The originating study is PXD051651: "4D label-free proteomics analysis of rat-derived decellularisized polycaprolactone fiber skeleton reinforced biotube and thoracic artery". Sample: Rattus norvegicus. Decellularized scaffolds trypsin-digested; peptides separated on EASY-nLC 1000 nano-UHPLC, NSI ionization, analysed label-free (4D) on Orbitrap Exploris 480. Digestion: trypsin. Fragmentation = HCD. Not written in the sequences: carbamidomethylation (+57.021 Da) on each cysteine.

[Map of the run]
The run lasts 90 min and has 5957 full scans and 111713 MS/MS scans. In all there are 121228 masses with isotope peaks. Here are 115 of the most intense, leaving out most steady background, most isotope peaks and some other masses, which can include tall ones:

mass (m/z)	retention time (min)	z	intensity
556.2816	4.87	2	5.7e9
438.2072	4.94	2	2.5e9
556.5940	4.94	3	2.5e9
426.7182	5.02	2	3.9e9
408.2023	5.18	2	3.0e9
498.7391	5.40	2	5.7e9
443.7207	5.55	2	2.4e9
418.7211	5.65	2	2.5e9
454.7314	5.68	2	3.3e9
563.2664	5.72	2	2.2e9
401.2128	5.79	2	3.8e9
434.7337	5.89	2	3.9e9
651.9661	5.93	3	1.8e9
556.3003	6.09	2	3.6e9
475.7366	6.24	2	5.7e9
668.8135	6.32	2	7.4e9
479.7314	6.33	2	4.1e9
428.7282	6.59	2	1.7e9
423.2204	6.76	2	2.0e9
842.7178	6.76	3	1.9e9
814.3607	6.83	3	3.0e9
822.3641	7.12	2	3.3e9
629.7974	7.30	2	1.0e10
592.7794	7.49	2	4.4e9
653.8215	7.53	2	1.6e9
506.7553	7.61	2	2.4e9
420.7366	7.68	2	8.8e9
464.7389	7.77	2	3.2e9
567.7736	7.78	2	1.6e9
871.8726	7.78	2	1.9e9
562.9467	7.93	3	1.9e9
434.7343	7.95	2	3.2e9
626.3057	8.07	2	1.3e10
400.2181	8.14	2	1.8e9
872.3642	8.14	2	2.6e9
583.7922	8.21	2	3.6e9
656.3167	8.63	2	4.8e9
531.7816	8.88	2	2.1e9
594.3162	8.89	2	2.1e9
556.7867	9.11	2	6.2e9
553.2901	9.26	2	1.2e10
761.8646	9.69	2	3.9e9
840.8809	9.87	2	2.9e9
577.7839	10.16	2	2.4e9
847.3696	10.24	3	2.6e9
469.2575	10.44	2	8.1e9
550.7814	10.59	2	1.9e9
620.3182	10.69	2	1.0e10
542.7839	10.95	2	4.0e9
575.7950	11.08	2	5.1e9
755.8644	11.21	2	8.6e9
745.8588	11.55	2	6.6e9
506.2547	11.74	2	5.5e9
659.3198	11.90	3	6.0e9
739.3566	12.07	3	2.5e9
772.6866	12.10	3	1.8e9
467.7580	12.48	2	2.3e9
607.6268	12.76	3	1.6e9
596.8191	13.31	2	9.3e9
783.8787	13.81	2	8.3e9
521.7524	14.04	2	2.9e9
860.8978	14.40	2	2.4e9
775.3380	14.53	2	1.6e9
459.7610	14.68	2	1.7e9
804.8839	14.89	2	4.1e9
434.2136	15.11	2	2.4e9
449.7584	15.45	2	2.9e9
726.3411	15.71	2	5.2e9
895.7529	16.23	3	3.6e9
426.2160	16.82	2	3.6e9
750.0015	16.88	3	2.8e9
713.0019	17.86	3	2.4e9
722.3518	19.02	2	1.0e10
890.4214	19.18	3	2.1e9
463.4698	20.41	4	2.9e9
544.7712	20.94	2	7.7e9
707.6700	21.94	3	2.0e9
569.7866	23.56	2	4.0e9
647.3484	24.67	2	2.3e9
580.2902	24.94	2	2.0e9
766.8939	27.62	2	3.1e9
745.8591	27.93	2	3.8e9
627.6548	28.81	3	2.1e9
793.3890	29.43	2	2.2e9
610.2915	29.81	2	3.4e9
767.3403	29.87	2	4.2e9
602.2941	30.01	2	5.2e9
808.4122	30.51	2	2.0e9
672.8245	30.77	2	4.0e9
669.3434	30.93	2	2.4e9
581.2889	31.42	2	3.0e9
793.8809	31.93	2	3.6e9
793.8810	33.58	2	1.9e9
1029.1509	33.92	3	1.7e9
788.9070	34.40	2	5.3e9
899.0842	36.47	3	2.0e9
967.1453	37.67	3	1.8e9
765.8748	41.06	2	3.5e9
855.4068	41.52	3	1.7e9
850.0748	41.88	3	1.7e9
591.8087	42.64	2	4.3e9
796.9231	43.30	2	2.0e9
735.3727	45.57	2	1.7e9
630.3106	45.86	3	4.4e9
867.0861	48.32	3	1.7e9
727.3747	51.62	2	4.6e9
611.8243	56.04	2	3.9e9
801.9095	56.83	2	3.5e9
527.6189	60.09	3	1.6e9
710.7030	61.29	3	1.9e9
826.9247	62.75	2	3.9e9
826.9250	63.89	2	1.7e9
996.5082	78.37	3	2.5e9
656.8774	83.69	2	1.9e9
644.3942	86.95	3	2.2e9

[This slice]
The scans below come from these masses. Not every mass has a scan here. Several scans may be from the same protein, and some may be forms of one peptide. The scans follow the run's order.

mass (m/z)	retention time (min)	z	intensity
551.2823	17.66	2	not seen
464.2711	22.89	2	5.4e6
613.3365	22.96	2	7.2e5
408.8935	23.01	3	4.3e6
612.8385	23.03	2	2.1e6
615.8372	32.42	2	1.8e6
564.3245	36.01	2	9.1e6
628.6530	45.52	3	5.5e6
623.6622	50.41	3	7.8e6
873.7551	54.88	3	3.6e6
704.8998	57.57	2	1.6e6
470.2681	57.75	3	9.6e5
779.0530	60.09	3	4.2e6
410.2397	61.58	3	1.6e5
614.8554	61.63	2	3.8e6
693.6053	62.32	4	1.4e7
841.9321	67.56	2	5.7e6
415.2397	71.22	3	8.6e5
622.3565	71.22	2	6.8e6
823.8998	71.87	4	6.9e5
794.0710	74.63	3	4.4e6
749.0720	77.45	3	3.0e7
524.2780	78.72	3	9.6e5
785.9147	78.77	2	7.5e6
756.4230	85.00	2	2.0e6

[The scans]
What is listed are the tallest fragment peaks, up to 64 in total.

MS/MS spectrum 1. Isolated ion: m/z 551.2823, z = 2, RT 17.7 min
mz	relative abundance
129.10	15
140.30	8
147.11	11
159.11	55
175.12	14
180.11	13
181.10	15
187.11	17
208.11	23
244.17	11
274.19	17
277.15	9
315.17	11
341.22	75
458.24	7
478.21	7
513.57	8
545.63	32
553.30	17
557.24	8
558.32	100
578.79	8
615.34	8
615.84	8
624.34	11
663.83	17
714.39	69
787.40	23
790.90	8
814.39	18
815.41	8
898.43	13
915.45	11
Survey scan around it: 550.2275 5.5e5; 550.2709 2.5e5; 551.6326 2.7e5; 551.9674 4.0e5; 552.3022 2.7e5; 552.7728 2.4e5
Ranking:
  SVQYAPDPPK (99%)
Labelled peaks: y1-H2O at 129.10 | y1 at 147.11 | a2 at 159.11 | b2 at 187.11 | y2 at 244.17 | y5(2+) at 277.15 | b3 at 315.17 | y3 at 341.22 | y5 at 553.30 | y6 at 624.34 | y7 at 787.40 | y8-NH3 at 898.43 | y8 at 915.45

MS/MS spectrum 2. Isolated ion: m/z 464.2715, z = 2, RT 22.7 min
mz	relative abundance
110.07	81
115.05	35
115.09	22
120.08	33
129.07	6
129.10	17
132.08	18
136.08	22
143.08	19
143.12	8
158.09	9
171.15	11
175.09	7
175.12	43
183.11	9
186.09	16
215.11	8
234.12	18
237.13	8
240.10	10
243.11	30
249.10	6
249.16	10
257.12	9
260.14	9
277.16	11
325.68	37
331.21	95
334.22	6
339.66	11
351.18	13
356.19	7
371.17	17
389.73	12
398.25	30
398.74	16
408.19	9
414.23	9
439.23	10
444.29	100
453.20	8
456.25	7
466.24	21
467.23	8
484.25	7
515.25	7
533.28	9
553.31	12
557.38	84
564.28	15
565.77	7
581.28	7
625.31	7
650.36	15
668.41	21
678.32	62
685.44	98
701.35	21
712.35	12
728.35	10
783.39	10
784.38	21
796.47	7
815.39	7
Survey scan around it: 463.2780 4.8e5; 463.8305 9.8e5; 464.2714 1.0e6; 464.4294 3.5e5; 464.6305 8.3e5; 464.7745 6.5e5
Ranking:
  GGQQLLGVR (99%)
Labelled peaks: b2 at 115.05 | y1-NH3 at 158.09 | y1 at 175.12 | int GQ at 186.09 | a3 at 215.11 | b3 at 243.11 | int QQ at 257.12 | y3 at 331.21 | b4 at 371.17 | y4 at 444.29 | a5 at 456.25 | b5-H2O at 466.24 | b5 at 484.25 | y5 at 557.38 | y6-NH3 at 668.41 | y6 at 685.44 | y7-NH3 at 796.47

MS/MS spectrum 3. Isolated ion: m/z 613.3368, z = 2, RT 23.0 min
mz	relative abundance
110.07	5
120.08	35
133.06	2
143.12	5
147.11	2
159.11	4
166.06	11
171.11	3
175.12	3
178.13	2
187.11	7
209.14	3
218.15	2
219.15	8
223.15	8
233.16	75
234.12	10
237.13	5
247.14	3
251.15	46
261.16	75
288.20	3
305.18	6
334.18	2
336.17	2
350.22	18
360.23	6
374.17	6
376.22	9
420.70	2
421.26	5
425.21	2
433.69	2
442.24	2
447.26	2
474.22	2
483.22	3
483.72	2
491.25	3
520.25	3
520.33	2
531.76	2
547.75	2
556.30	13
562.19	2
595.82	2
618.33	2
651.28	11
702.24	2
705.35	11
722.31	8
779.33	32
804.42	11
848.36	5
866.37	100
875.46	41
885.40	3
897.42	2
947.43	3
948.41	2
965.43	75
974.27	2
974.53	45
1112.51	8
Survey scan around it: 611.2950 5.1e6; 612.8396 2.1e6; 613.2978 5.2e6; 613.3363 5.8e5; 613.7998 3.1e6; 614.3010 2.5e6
Ranking:
  LHVAVSSNELR with an M+1 precursor (99%)
Labelled peaks: Imm-H at 110.07 | y1 at 175.12 | a2 at 223.15 | b2 at 251.15 | y2 at 288.20 | b3 at 350.22 | y10(2+) at 556.30 | y5 at 618.33 | y6 at 705.35 | y7 at 804.42 | y8 at 875.46 | y9 at 974.53

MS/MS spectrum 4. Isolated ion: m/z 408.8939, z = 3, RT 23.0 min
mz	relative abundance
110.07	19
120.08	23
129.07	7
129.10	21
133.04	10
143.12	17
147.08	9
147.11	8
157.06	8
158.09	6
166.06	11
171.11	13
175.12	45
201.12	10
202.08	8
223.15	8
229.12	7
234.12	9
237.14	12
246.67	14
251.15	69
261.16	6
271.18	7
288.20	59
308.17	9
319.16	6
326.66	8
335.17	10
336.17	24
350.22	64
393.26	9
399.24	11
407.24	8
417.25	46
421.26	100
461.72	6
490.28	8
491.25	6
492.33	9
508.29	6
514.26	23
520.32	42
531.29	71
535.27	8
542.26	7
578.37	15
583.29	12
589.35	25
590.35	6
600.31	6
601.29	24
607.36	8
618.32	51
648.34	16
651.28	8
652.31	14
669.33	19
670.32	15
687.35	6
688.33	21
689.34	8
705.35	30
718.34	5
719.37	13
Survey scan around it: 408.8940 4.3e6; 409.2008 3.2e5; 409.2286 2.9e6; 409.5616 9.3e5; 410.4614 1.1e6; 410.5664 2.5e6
Ranking:
  LHVAVSSNELR (99%)
Labelled peaks: Imm-H at 110.07 | int VA-CO at 143.12 | y1-NH3 at 158.09 | int VA at 171.11 | y1 at 175.12 | int SN at 202.08 | a2 at 223.15 | int HV at 237.14 | b2 at 251.15 | y2-NH3 at 271.18 | y2 at 288.20 | int HVA at 308.17 | b3 at 350.22 | a4 at 393.26 | y3-H2O at 399.24 | int HVAV at 407.24 | y3 at 417.25 | b4 at 421.26 | a5 at 492.33 | y4-NH3 at 514.26 | b5 at 520.32 | y4 at 531.29 | b6-H2O at 589.35 | y5-H2O at 600.31 | y5-NH3 at 601.29 | b6 at 607.36 | y5 at 618.32 | y6-NH3 at 688.33 | y6 at 705.35

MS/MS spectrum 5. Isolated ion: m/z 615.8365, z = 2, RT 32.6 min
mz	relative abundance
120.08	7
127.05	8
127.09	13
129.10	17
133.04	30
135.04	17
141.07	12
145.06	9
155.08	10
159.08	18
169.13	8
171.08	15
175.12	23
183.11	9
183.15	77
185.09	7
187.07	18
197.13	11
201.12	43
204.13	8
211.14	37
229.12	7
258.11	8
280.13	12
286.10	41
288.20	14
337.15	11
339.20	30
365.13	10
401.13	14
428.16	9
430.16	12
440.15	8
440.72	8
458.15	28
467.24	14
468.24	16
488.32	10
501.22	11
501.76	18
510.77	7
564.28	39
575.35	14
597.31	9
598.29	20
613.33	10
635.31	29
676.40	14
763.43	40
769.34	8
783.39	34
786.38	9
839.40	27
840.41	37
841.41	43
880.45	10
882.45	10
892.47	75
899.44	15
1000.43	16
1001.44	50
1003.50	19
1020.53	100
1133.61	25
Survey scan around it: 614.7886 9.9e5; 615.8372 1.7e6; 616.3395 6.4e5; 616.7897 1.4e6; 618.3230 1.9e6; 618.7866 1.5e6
Ranking:
  PLQESTSSILR (99%)
Labelled peaks: y1 at 175.12 | a2 at 183.15 | b2 at 211.14 | y2 at 288.20 | b3 at 339.20 | b4 at 468.24 | y4 at 488.32 | y9-H2O(2+) at 501.76 | y9(2+) at 510.77 | y5 at 575.35 | y6 at 676.40 | y7 at 763.43 | y8 at 892.47 | y9-NH3 at 1003.50 | y9 at 1020.53 | y10 at 1133.61

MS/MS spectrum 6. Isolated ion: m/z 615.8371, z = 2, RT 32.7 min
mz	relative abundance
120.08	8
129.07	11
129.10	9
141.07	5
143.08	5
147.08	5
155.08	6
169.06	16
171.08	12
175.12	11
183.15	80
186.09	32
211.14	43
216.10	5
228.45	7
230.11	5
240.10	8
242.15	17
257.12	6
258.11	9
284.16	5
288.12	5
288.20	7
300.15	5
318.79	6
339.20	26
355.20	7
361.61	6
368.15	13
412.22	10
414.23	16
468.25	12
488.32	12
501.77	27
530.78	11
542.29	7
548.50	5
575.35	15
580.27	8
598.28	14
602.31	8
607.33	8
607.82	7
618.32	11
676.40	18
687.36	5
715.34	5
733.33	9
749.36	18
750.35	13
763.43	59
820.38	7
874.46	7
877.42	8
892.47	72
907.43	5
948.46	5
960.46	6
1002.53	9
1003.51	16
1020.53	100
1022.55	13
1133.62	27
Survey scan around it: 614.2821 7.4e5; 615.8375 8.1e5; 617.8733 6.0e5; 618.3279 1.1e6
The same precursor as scan 5 and at about the same time. Recurring here: that scan's y2, y4, y5, y6, y7, y8, y9 and y10.
Ranking:
  PLQESTSSILR (99%)
Labelled peaks: y1 at 175.12 | a2 at 183.15 | b2 at 211.14 | int QE-CO at 230.11 | int QE-H2O at 240.10 | int LQ at 242.15 | int QE at 258.11 | y2 at 288.20 | b3 at 339.20 | b4 at 468.25 | y4 at 488.32 | y9-H2O(2+) at 501.77 | y5 at 575.35 | precursor-NH3(2+) at 607.33 | y6 at 676.40 | y7 at 763.43 | y8-H2O at 874.46 | y8 at 892.47 | y9-H2O at 1002.53 | y9-NH3 at 1003.51 | y9 at 1020.53 | y10 at 1133.62

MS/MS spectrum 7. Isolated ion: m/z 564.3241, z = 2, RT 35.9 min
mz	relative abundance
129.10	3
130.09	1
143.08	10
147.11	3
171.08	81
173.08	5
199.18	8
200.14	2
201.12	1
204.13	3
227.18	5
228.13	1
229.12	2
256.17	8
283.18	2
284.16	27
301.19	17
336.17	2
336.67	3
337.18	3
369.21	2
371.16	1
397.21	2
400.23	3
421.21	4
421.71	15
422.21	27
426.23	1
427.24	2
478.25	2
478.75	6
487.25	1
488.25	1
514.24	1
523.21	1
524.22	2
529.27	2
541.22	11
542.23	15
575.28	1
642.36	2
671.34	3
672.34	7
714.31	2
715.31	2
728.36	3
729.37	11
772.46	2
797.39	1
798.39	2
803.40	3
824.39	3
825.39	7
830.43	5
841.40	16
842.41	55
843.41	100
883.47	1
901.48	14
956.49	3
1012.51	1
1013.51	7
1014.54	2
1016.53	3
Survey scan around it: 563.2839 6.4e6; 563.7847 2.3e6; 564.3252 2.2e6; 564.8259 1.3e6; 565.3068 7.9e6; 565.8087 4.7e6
Ranking:
  LLATSLEPQR (90%)
Labelled peaks: a2 at 199.18 | b2 at 227.18 | y3 at 400.23 | y4 at 529.27 | y5 at 642.36 | y7 at 830.43 | y8-H2O at 883.47 | y8 at 901.48

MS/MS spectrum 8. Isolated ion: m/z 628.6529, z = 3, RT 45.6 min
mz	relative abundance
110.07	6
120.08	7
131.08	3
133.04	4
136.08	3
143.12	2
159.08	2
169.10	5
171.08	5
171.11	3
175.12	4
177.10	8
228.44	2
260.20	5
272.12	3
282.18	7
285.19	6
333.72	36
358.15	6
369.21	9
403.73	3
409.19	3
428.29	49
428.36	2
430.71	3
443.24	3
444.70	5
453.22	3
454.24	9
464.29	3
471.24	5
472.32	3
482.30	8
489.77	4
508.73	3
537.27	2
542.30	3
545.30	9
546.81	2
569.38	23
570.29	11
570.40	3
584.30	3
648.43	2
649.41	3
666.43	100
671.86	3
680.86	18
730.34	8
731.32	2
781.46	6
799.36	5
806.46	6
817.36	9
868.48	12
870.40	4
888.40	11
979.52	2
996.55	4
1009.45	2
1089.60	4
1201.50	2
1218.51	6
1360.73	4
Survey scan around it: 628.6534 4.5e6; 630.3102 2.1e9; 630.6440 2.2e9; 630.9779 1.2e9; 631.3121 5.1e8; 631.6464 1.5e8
Ranking:
  YGHLVCSAQSDPPALLR (99%)
Labelled peaks: Imm-H at 110.07 | int SA-CO at 131.08 | Imm-C(cam) at 133.04 | Imm-Y at 136.08 | int SA at 159.08 | int PA at 169.10 | y1 at 175.12 | int PAL at 282.18 | y5(2+) at 285.19 | y6(2+) at 333.72 | b3 at 358.15 | b7(2+) at 409.19 | a4 at 443.24 | b8(2+) at 444.70 | b4-H2O at 453.22 | b4 at 471.24 | y4 at 472.32 | y9-H2O(2+) at 489.77 | b9(2+) at 508.73 | y5 at 569.38 | y6 at 666.43 | b6 at 730.34 | y7 at 781.46 | b7-H2O at 799.36 | b7 at 817.36 | y8 at 868.48 | b8-H2O at 870.40 | b8 at 888.40 | y9-NH3 at 979.52 | y9 at 996.55 | b11-NH3 at 1201.50 | b11 at 1218.51

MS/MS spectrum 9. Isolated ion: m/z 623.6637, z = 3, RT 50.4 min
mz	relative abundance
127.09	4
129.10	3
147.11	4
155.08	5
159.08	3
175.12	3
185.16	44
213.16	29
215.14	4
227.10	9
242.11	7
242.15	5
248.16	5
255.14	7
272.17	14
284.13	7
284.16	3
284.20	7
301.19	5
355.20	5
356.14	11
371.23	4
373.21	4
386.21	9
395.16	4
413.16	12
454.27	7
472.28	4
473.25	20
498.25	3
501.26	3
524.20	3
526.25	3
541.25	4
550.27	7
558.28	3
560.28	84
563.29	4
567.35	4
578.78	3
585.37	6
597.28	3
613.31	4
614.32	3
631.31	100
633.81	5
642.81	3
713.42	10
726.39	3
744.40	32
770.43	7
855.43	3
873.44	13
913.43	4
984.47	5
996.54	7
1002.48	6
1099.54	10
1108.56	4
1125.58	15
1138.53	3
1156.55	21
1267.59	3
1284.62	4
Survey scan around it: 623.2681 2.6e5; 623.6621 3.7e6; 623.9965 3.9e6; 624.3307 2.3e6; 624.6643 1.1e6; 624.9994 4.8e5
Ranking:
  LVASTLQGPEELASSNPR (99%)
Labelled peaks: int GP-CO at 127.09 | int GP at 155.08 | int AS at 159.08 | y1 at 175.12 | a2 at 185.16 | b2 at 213.16 | int TL at 215.14 | int PE at 227.10 | int LQ at 242.15 | y2-NH3 at 255.14 | y2 at 272.17 | int GPE at 284.13 | b3 at 284.20 | int PEE at 356.14 | b4 at 371.23 | int ASTL at 373.21 | y3 at 386.21 | int GPEE at 413.16 | b5-H2O at 454.27 | b5 at 472.28 | y4 at 473.25 | y10(2+) at 550.27 | y5 at 560.28 | b6-H2O at 567.35 | y11(2+) at 578.78 | b6 at 585.37 | y6-H2O at 613.31 | y6 at 631.31 | y12-H2O(2+) at 633.81 | y12(2+) at 642.81 | b7 at 713.42 | y7-H2O at 726.39 | y7 at 744.40 | b8 at 770.43 | y8-H2O at 855.43 | y8 at 873.44 | y9-H2O at 984.47 | b10 at 996.54 | y9 at 1002.48 | y10 at 1099.54 | b11-NH3 at 1108.56 | b11 at 1125.58 | y11 at 1156.55 | y12-NH3 at 1267.59 | y12 at 1284.62

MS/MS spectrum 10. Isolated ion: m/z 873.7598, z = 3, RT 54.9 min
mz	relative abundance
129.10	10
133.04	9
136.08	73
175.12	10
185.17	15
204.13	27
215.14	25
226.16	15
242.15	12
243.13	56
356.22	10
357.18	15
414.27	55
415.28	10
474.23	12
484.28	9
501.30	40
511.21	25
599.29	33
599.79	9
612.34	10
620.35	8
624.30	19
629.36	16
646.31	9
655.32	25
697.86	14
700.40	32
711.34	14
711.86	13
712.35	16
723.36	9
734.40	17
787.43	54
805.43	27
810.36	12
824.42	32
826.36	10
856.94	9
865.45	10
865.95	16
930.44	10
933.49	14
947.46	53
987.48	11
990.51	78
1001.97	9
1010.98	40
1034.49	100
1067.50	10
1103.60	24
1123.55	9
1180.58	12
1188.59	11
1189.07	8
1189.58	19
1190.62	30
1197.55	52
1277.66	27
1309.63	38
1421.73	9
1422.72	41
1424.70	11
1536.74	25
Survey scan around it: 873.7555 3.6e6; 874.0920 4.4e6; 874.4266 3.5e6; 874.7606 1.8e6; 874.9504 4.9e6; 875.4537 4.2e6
Ranking:
  LELQDPKPSDEGLYSCSAQSPLGK (99%)
Labelled peaks: y1-H2O at 129.10 | Imm-C(cam) at 133.04 | Imm-Y at 136.08 | y2 at 204.13 | a2 at 215.14 | int PK at 226.16 | y5-H2O(2+) at 242.15 | b2 at 243.13 | b3 at 356.22 | int LQD at 357.18 | y4 at 414.27 | y9(2+) at 474.23 | b4 at 484.28 | y5 at 501.30 | y6-NH3 at 612.34 | y6 at 629.36 | b12-H2O(2+) at 646.31 | b12(2+) at 655.32 | y7 at 700.40 | b13(2+) at 711.86 | y8 at 787.43 | y9-NH3 at 930.44 | y9 at 947.46 | y19-H2O(2+) at 1001.97 | y19(2+) at 1010.98 | y10 at 1034.49 | y22(2+) at 1189.07 | y11 at 1197.55 | b12 at 1309.63 | b13 at 1422.72

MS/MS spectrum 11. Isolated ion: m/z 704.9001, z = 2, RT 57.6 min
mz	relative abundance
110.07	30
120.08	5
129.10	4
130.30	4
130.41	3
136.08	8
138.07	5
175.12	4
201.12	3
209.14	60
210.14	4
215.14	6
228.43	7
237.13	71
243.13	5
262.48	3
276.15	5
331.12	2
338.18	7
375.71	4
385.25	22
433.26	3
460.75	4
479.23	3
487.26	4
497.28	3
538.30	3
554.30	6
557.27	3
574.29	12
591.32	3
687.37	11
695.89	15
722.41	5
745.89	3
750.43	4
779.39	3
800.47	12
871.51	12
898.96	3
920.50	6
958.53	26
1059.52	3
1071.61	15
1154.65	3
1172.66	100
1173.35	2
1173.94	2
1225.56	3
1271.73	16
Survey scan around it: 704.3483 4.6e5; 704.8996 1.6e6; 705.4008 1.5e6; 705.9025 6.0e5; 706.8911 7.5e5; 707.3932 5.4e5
Ranking:
  HVTLSALLSTGPGR (99%)
Labelled peaks: Imm-H at 110.07 | y1 at 175.12 | int VT at 201.12 | a2 at 209.14 | int TL at 215.14 | b2 at 237.13 | b3 at 338.18 | b4-H2O at 433.26 | y5 at 487.26 | b5 at 538.30 | y6-NH3 at 557.27 | y6 at 574.29 | y7 at 687.37 | precursor-H2O(2+) at 695.89 | y8 at 800.47 | y9 at 871.51 | y10 at 958.53 | y11 at 1071.61 | y12-H2O at 1154.65 | y12 at 1172.66 | y13 at 1271.73

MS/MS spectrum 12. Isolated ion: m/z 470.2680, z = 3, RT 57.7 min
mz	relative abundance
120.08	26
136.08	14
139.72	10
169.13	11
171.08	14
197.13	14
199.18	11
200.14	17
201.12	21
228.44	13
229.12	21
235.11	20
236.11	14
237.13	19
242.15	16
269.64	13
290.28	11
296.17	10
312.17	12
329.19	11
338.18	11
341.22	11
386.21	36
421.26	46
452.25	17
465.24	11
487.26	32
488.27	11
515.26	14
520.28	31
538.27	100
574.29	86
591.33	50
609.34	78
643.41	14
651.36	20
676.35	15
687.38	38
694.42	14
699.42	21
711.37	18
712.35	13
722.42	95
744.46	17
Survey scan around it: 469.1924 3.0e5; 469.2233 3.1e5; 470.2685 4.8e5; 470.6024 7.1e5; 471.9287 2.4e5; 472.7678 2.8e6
The same neutral mass as scan 11, at another charge and at about the same time. Shared peaks include scan 11's b2, b3, y5, y6 and y7.
Ranking:
  HVTLSALLSTGPGR (99%)
Labelled peaks: int VT at 201.12 | b2 at 237.13 | b6-H2O(2+) at 296.17 | y3 at 329.19 | b3 at 338.18 | y4 at 386.21 | y5 at 487.26 | b5-H2O at 520.28 | y6 at 574.29 | b6-H2O at 591.33 | b6 at 609.34 | y7 at 687.38 | a7 at 694.42 | b7 at 722.42

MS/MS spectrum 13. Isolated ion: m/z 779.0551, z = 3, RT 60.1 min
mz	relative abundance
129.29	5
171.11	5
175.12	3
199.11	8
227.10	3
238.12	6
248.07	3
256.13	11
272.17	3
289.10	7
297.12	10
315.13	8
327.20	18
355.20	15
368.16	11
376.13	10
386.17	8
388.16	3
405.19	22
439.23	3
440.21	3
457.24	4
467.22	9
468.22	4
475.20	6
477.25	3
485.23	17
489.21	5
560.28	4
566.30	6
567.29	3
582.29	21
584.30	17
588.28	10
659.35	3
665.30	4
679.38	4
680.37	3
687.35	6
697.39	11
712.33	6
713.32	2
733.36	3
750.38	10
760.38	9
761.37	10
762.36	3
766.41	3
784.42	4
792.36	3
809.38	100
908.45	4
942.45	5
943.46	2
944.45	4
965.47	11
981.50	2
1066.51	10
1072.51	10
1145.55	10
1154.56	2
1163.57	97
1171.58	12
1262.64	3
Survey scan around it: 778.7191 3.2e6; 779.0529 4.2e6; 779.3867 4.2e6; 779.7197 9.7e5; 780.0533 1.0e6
Ranking:
  EGQAVVLSCQVPTGVPEGTSYR with an M+1 precursor (99%)
Labelled peaks: int AV at 171.11 | y1 at 175.12 | int PT at 199.11 | int PE at 227.10 | int PTG-H2O at 238.12 | int SC at 248.07 | int PTG at 256.13 | int CQ at 289.10 | b3-H2O at 297.12 | b3 at 315.13 | int VPTG at 355.20 | b4-H2O at 368.16 | int SCQ at 376.13 | b4 at 386.17 | int CQV at 388.16 | y7(2+) at 405.19 | a5 at 457.24 | b5-H2O at 467.22 | int SCQV at 475.20 | b5 at 485.23 | int LSCQ at 489.21 | b6-H2O at 566.30 | y11(2+) at 582.29 | b6 at 584.30 | b7-H2O at 679.38 | b7-NH3 at 680.37 | b7 at 697.39 | y6 at 712.33 | b8-H2O at 766.41 | b8 at 784.42 | y7-NH3 at 792.36 | y7 at 809.38 | y8 at 908.45 | b9 at 944.45 | y9 at 965.47 | y10 at 1066.51 | b10 at 1072.51 | y11-H2O at 1145.55 | b11-NH3 at 1154.56 | y11 at 1163.57 | b11 at 1171.58 | y12 at 1262.64

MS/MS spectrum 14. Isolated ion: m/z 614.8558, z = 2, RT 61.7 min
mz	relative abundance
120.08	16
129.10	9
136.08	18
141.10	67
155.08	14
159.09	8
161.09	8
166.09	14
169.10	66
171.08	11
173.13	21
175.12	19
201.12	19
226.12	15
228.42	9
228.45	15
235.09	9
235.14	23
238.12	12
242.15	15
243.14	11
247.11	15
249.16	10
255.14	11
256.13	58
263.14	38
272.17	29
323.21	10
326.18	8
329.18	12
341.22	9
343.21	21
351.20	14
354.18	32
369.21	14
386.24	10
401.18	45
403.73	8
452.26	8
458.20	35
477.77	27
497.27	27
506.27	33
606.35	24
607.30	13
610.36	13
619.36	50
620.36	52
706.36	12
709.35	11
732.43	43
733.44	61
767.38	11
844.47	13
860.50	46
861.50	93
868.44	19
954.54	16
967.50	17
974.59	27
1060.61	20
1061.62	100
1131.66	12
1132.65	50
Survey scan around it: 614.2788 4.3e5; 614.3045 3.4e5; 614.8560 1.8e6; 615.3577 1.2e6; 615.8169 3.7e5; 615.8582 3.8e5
Ranking:
  PASLQILYAPR (99%)
Labelled peaks: Imm-Y at 136.08 | a2 at 141.10 | b2 at 169.10 | y1 at 175.12 | b3-H2O at 238.12 | y2-NH3 at 255.14 | b3 at 256.13 | y2 at 272.17 | y3-NH3 at 326.18 | int SLQ at 329.18 | a4 at 341.22 | y3 at 343.21 | b4-H2O at 351.20 | b4 at 369.21 | b5 at 497.27 | y4 at 506.27 | precursor-NH3(2+) at 606.35 | b6 at 610.36 | y5 at 619.36 | y6 at 732.43 | y7 at 860.50 | y9 at 1060.61 | y10 at 1131.66

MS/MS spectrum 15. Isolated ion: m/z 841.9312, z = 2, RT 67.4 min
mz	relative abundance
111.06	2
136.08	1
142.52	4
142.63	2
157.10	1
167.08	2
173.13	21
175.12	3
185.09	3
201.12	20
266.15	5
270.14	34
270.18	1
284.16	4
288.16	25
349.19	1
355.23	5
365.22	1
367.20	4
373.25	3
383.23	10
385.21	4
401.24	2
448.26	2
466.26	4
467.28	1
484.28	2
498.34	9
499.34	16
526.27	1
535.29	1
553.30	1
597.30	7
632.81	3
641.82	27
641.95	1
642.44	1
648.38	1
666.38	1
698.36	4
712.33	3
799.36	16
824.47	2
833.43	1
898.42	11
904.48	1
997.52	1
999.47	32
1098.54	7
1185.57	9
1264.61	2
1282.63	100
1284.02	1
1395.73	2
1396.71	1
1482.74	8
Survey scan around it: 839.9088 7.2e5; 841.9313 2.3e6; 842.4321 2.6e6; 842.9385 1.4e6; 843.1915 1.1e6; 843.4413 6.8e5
Ranking:
  SISLPSVTVSDATSYR (99%)
Labelled peaks: Imm-Y at 136.08 | int PS-CO at 157.10 | int PS-H2O at 167.08 | a2 at 173.13 | y1 at 175.12 | int PS at 185.09 | b2 at 201.12 | int PSV-H2O at 266.15 | b3-H2O at 270.14 | int PSV at 284.16 | b3 at 288.16 | a4 at 373.25 | b4-H2O at 383.23 | int SLPS at 385.21 | b4 at 401.24 | int PSVTV at 484.28 | y5 at 597.30 | y12-H2O(2+) at 632.81 | y12(2+) at 641.82 | b7-H2O at 666.38 | y13(2+) at 698.36 | y6 at 712.33 | y7 at 799.36 | y8 at 898.42 | y9 at 999.47 | y10 at 1098.54 | y11 at 1185.57 | y12-H2O at 1264.61 | y12 at 1282.63 | y14 at 1482.74

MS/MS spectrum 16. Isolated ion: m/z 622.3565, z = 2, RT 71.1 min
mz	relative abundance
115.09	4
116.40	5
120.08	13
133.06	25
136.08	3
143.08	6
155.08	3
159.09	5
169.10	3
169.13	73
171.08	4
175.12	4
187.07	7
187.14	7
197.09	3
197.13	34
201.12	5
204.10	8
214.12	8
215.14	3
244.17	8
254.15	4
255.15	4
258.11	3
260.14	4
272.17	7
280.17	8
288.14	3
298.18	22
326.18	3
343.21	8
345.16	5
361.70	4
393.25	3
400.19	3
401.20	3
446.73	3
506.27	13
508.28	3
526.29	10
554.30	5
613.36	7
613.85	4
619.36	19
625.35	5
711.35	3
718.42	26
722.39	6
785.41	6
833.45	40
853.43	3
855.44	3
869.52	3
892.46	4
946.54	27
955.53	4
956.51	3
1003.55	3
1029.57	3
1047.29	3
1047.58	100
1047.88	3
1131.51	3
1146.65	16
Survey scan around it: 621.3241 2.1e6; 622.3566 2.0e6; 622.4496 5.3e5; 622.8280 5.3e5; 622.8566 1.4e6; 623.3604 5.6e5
Ranking:
  PVTLDVLYAPR (99%)
Labelled peaks: Imm-Y at 136.08 | int AP at 169.10 | a2 at 169.13 | y1 at 175.12 | b2 at 197.13 | int VT at 201.12 | y2-NH3 at 255.15 | y2 at 272.17 | b3-H2O at 280.17 | b3 at 298.18 | y3-NH3 at 326.18 | y3 at 343.21 | b4-H2O at 393.25 | y4 at 506.27 | b5-H2O at 508.28 | b5 at 526.29 | precursor-H2O(2+) at 613.36 | precursor-NH3(2+) at 613.85 | y5 at 619.36 | b6 at 625.35 | y6 at 718.42 | y7 at 833.45 | y8 at 946.54 | y9-H2O at 1029.57 | y9 at 1047.58 | y10 at 1146.65

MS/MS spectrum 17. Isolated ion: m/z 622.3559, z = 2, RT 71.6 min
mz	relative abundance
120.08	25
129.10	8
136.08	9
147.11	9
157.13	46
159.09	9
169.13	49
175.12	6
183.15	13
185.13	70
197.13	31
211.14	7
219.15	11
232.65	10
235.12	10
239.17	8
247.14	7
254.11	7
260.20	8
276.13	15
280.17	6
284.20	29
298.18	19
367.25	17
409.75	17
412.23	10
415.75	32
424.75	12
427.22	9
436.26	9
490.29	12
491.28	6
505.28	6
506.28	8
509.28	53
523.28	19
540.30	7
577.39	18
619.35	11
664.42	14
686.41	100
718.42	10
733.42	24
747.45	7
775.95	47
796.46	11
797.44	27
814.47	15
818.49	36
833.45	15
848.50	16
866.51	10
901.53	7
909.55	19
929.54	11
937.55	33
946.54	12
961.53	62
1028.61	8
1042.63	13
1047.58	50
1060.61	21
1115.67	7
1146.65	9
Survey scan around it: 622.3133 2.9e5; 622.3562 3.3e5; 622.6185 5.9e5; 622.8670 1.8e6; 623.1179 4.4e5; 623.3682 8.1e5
Same precursor as scan 16. Recurring here: that scan's y1, y4, y5, y6, y7, y8, y9 and y10.
Ranking:
  PVTLDVLYAPR (99%)
Labelled peaks: Imm-Y at 136.08 | a2 at 169.13 | y1 at 175.12 | b2 at 197.13 | b3-H2O at 280.17 | b3 at 298.18 | y4 at 506.28 | y5 at 619.35 | y6 at 718.42 | y7 at 833.45 | y8 at 946.54 | y9 at 1047.58 | y10 at 1146.65

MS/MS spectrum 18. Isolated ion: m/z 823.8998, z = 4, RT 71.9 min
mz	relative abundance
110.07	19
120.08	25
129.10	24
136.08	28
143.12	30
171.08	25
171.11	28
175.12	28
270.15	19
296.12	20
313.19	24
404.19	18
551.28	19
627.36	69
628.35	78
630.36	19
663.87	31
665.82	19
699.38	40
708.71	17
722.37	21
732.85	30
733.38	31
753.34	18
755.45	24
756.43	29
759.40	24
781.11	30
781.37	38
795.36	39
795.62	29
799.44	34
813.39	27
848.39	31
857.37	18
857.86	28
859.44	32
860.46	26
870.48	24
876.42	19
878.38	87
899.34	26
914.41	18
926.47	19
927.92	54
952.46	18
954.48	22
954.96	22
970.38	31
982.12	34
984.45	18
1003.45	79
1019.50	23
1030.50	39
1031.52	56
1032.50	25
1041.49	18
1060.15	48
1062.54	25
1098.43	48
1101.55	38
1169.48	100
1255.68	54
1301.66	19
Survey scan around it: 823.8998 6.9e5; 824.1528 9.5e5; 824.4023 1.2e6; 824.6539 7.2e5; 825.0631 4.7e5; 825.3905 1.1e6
Ranking:
  [Gln->pyro-Glu]-QAGAYHCQAQAPDTAAASLAAPVSLHVSYTPR (90%)
Labelled peaks: Imm-H at 110.07 | Imm-Y at 136.08 | y1 at 175.12 | y11(2+) at 628.35 | y12(2+) at 663.87 | y13(2+) at 699.38 | y21(3+) at 708.71 | y6 at 722.37 | y15(2+) at 799.44 | y7 at 859.44 | y17(2+) at 870.48 | b8 at 899.34 | b9 at 970.38 | y21(2+) at 1062.54 | b10 at 1098.43 | b11 at 1169.48 | y11 at 1255.68

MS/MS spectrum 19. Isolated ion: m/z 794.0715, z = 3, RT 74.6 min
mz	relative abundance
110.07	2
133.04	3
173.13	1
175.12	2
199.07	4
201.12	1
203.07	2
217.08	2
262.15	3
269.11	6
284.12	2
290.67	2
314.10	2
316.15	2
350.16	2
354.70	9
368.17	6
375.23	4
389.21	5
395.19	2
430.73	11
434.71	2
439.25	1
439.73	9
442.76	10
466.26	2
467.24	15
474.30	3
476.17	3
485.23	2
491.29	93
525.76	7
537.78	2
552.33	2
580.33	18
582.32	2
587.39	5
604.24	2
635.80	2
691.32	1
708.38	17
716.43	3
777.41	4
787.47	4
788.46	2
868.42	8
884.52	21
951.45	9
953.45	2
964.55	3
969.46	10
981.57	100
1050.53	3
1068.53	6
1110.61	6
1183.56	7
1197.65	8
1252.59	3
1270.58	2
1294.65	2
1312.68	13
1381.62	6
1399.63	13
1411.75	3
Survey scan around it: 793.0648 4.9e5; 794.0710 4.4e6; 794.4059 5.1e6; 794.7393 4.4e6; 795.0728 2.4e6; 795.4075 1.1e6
Ranking:
  HMVVIQCTVDSEPPAELVLSR (99%)
Labelled peaks: Imm-H at 110.07 | Imm-C(cam) at 133.04 | int TV-CO at 173.13 | y1 at 175.12 | int SE-H2O at 199.07 | int TV at 201.12 | int DS at 203.07 | int SE at 217.08 | y2 at 262.15 | b2 at 269.11 | b5(2+) at 290.67 | int TVD at 316.15 | b3-H2O at 350.16 | b6(2+) at 354.70 | b3 at 368.17 | y3 at 375.23 | int EPPA at 395.19 | b7(2+) at 434.71 | a4 at 439.25 | y8(2+) at 442.76 | b4 at 467.24 | y4 at 474.30 | b8(2+) at 485.23 | y9(2+) at 491.29 | b9-H2O(2+) at 525.76 | a5 at 552.33 | b5 at 580.33 | y5 at 587.39 | b11(2+) at 635.80 | b12-H2O(2+) at 691.32 | b6 at 708.38 | y6 at 716.43 | y7 at 787.47 | b7 at 868.42 | y8 at 884.52 | b8-H2O at 951.45 | b8 at 969.46 | y9 at 981.57 | b9-H2O at 1050.53 | b9 at 1068.53 | y10 at 1110.61 | b10 at 1183.56 | y11 at 1197.65 | b11-H2O at 1252.59 | b11 at 1270.58 | y12-H2O at 1294.65 | y12 at 1312.68 | b12-H2O at 1381.62 | b12 at 1399.63 | y13 at 1411.75

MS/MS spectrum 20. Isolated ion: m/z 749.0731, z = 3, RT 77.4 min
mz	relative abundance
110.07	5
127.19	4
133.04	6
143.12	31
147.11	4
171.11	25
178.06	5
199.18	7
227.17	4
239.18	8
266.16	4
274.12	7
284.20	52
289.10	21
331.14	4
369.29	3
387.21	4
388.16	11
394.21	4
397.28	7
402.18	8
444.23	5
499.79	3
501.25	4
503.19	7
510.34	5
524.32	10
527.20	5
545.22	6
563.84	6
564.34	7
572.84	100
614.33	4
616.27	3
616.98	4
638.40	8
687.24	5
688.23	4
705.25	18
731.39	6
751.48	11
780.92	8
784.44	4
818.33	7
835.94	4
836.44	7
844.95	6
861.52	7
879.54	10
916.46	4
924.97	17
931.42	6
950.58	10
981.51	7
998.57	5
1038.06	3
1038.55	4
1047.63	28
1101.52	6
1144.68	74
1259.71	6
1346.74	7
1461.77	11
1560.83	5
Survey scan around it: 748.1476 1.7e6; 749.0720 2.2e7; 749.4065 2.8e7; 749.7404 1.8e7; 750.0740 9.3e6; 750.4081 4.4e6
Ranking:
  GILLCQVDSDPPAQLQLLHK (99%)
Labelled peaks: Imm-H at 110.07 | Imm-C(cam) at 133.04 | a2 at 143.12 | y1 at 147.11 | b2 at 171.11 | int IL-CO at 199.18 | int IL at 227.17 | int LC at 274.12 | b3 at 284.20 | int CQ at 289.10 | a4 at 369.29 | int LLC at 387.21 | int CQV at 388.16 | int PPAQ at 394.21 | b4 at 397.28 | int LCQ at 402.18 | int LCQV at 501.25 | int CQVD at 503.19 | y4 at 510.34 | y9(2+) at 524.32 | y10-NH3(2+) at 564.34 | y10(2+) at 572.84 | y5 at 638.40 | y13(2+) at 731.39 | y6 at 751.48 | y14(2+) at 780.92 | b7 at 784.44 | y15-H2O(2+) at 835.94 | y15-NH3(2+) at 836.44 | y15(2+) at 844.95 | y7 at 879.54 | y16-NH3(2+) at 916.46 | y16(2+) at 924.97 | y8 at 950.58 | y17(2+) at 981.51 | y9 at 1047.63 | b10 at 1101.52 | y10 at 1144.68 | y11 at 1259.71 | y12 at 1346.74 | y13 at 1461.77 | y14 at 1560.83

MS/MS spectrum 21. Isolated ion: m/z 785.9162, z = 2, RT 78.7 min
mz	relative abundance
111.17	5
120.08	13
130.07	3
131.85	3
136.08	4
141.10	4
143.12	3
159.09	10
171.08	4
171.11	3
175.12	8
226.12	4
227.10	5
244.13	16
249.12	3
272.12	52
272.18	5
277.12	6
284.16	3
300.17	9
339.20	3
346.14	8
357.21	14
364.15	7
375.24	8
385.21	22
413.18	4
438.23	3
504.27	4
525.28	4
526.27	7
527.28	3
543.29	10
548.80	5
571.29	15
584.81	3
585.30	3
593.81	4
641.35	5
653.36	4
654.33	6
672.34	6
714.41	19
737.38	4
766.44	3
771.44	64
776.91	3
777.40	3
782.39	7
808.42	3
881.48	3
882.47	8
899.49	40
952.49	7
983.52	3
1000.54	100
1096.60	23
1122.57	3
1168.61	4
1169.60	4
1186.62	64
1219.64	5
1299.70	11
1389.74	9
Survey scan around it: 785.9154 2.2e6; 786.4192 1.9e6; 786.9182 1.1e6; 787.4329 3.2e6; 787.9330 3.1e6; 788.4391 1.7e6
Ranking:
  N[Deamidated]GVLWTQGPLETVR (98%)
Labelled peaks: Imm-W at 159.09 | y1 at 175.12 | a3 at 244.13 | b3 at 272.12 | int LW-CO at 272.18 | int LW at 300.17 | a4 at 357.21 | y3 at 375.24 | b4 at 385.21 | y4 at 504.27 | a5 at 543.29 | b5 at 571.29 | y10-H2O(2+) at 584.81 | y10-NH3(2+) at 585.30 | y10(2+) at 593.81 | y11-H2O(2+) at 641.35 | b6-H2O at 654.33 | b6 at 672.34 | y6 at 714.41 | y7 at 771.44 | precursor-H2O(2+) at 776.91 | precursor-NH3(2+) at 777.40 | y8-H2O at 881.48 | y8-NH3 at 882.47 | y8 at 899.49 | y9-NH3 at 983.52 | y9 at 1000.54 | y10-H2O at 1168.61 | y10-NH3 at 1169.60 | y10 at 1186.62 | y11 at 1299.70

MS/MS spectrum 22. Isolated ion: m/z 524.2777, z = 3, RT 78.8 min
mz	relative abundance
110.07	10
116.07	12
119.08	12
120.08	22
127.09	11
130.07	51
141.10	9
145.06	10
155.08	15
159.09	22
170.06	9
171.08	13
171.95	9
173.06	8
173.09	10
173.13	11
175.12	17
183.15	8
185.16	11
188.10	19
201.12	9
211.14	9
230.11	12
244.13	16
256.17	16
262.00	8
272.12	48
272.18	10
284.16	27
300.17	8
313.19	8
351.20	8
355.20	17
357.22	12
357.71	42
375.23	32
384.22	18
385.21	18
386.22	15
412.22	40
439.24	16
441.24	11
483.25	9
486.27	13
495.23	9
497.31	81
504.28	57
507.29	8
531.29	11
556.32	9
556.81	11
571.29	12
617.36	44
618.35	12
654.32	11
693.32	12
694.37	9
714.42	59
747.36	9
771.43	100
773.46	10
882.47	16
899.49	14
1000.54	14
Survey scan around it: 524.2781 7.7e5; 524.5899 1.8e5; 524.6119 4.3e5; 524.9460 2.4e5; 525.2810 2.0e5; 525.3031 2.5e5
The same neutral mass as scan 21, at another charge and at about the same time. The peaks in common include scan 21's b5, y1, y3, y4, y6, y7, y8 and y9.
Ranking:
  N[Deamidated]GVLWTQGPLETVR (98%)
Labelled peaks: int GP-CO at 127.09 | a2 at 145.06 | int GP at 155.08 | Imm-W at 159.09 | b2 at 173.06 | int TV-CO at 173.13 | y1 at 175.12 | int PL-CO at 183.15 | int TV at 201.12 | int PL at 211.14 | int TQ at 230.11 | a3 at 244.13 | b3 at 272.12 | int LW-CO at 272.18 | int LW at 300.17 | y6(2+) at 357.71 | y3 at 375.23 | b4 at 385.21 | y7(2+) at 386.22 | y8-H2O(2+) at 441.24 | y4-H2O at 486.27 | y4 at 504.28 | b5 at 571.29 | y5 at 617.36 | b6-H2O at 654.32 | y6 at 714.42 | y7 at 771.43 | y8-NH3 at 882.47 | y8 at 899.49 | y9 at 1000.54

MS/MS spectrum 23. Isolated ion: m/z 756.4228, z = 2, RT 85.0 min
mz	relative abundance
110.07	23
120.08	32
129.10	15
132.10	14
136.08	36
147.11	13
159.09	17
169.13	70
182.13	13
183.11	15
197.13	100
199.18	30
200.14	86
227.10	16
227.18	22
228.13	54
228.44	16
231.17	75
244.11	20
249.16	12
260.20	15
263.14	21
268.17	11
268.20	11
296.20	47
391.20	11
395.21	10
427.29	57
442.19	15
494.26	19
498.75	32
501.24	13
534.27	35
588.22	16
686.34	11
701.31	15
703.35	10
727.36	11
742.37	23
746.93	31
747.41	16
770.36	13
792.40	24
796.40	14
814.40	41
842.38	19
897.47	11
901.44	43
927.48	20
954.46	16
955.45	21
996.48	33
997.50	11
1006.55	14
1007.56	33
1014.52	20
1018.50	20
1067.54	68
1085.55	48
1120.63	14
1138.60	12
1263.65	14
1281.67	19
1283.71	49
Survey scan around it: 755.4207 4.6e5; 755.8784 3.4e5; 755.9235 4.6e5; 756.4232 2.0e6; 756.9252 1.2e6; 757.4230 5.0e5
Ranking:
  LLTDDGAQLSAPVVL (99%)
Labelled peaks: y1 at 132.10 | a2 at 199.18 | b2 at 227.18 | y2 at 231.17 | int APV at 268.17 | int PVV at 296.20 | y4 at 427.29 | b7 at 686.34 | precursor-H2O(2+) at 747.41 | b8 at 814.40 | b9 at 927.48 | b11-H2O at 1067.54 | b11 at 1085.55 | b13 at 1281.67

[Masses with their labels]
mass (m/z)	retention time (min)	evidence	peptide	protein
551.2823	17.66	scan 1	SVQYAPDPPK	Siglec1
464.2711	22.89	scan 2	GGQQLLGVR	Siglec1
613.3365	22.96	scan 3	LHVAVSSNELR with an M+1 precursor	Siglec1
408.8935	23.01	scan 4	LHVAVSSNELR	Siglec1
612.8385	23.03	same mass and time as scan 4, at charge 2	LHVAVSSNELR	Siglec1
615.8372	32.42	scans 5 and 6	PLQESTSSILR	Siglec1
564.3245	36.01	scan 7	LLATSLEPQR	Siglec1
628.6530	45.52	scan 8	YGHLVCSAQSDPPALLR	Siglec1
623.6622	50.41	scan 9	LVASTLQGPEELASSNPR	Siglec1
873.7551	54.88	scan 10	LELQDPKPSDEGLYSCSAQSPLGK	Siglec1
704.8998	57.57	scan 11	HVTLSALLSTGPGR	Siglec1
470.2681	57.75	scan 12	HVTLSALLSTGPGR	Siglec1
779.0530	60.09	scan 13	EGQAVVLSCQVPTGVPEGTSYR with an M+1 precursor	Siglec1
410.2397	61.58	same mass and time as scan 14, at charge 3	PASLQILYAPR	Siglec1
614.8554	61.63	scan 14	PASLQILYAPR	Siglec1
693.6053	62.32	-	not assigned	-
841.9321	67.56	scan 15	SISLPSVTVSDATSYR	Siglec1
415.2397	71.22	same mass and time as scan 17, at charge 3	PVTLDVLYAPR	Siglec1
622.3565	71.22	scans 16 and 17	PVTLDVLYAPR	Siglec1
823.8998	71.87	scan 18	[Gln->pyro-Glu]-QAGAYHCQAQAPDTAAASLAAPVSLHVSYTPR	Siglec1
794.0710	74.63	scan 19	HMVVIQCTVDSEPPAELVLSR	Siglec1
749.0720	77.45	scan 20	GILLCQVDSDPPAQLQLLHK	Siglec1
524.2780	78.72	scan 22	N[Deamidated]GVLWTQGPLETVR	Siglec1
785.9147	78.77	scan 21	N[Deamidated]GVLWTQGPLETVR	Siglec1
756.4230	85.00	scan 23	LLTDDGAQLSAPVVL	Siglec1

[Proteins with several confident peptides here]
- Scans 1, 2, 3, 4, 5, 6, 7, 8, 9, 10, 11, 12, 13, 14, 15, 16, 17, 18, 19, 20, 21, 22 and 23: 18 peptides of Sialic acid binding Ig like lectin 1 (Siglec1, A0ABK0M248). These scans cover residues 621-640, 743-756, 772-796, 831-840, 904-925, 932-942, 950-1012, 1019-1047, 1120-1144, 1159-1169, 1222-1245, 1333-1343 and 1357-1377 of its 1700 residues.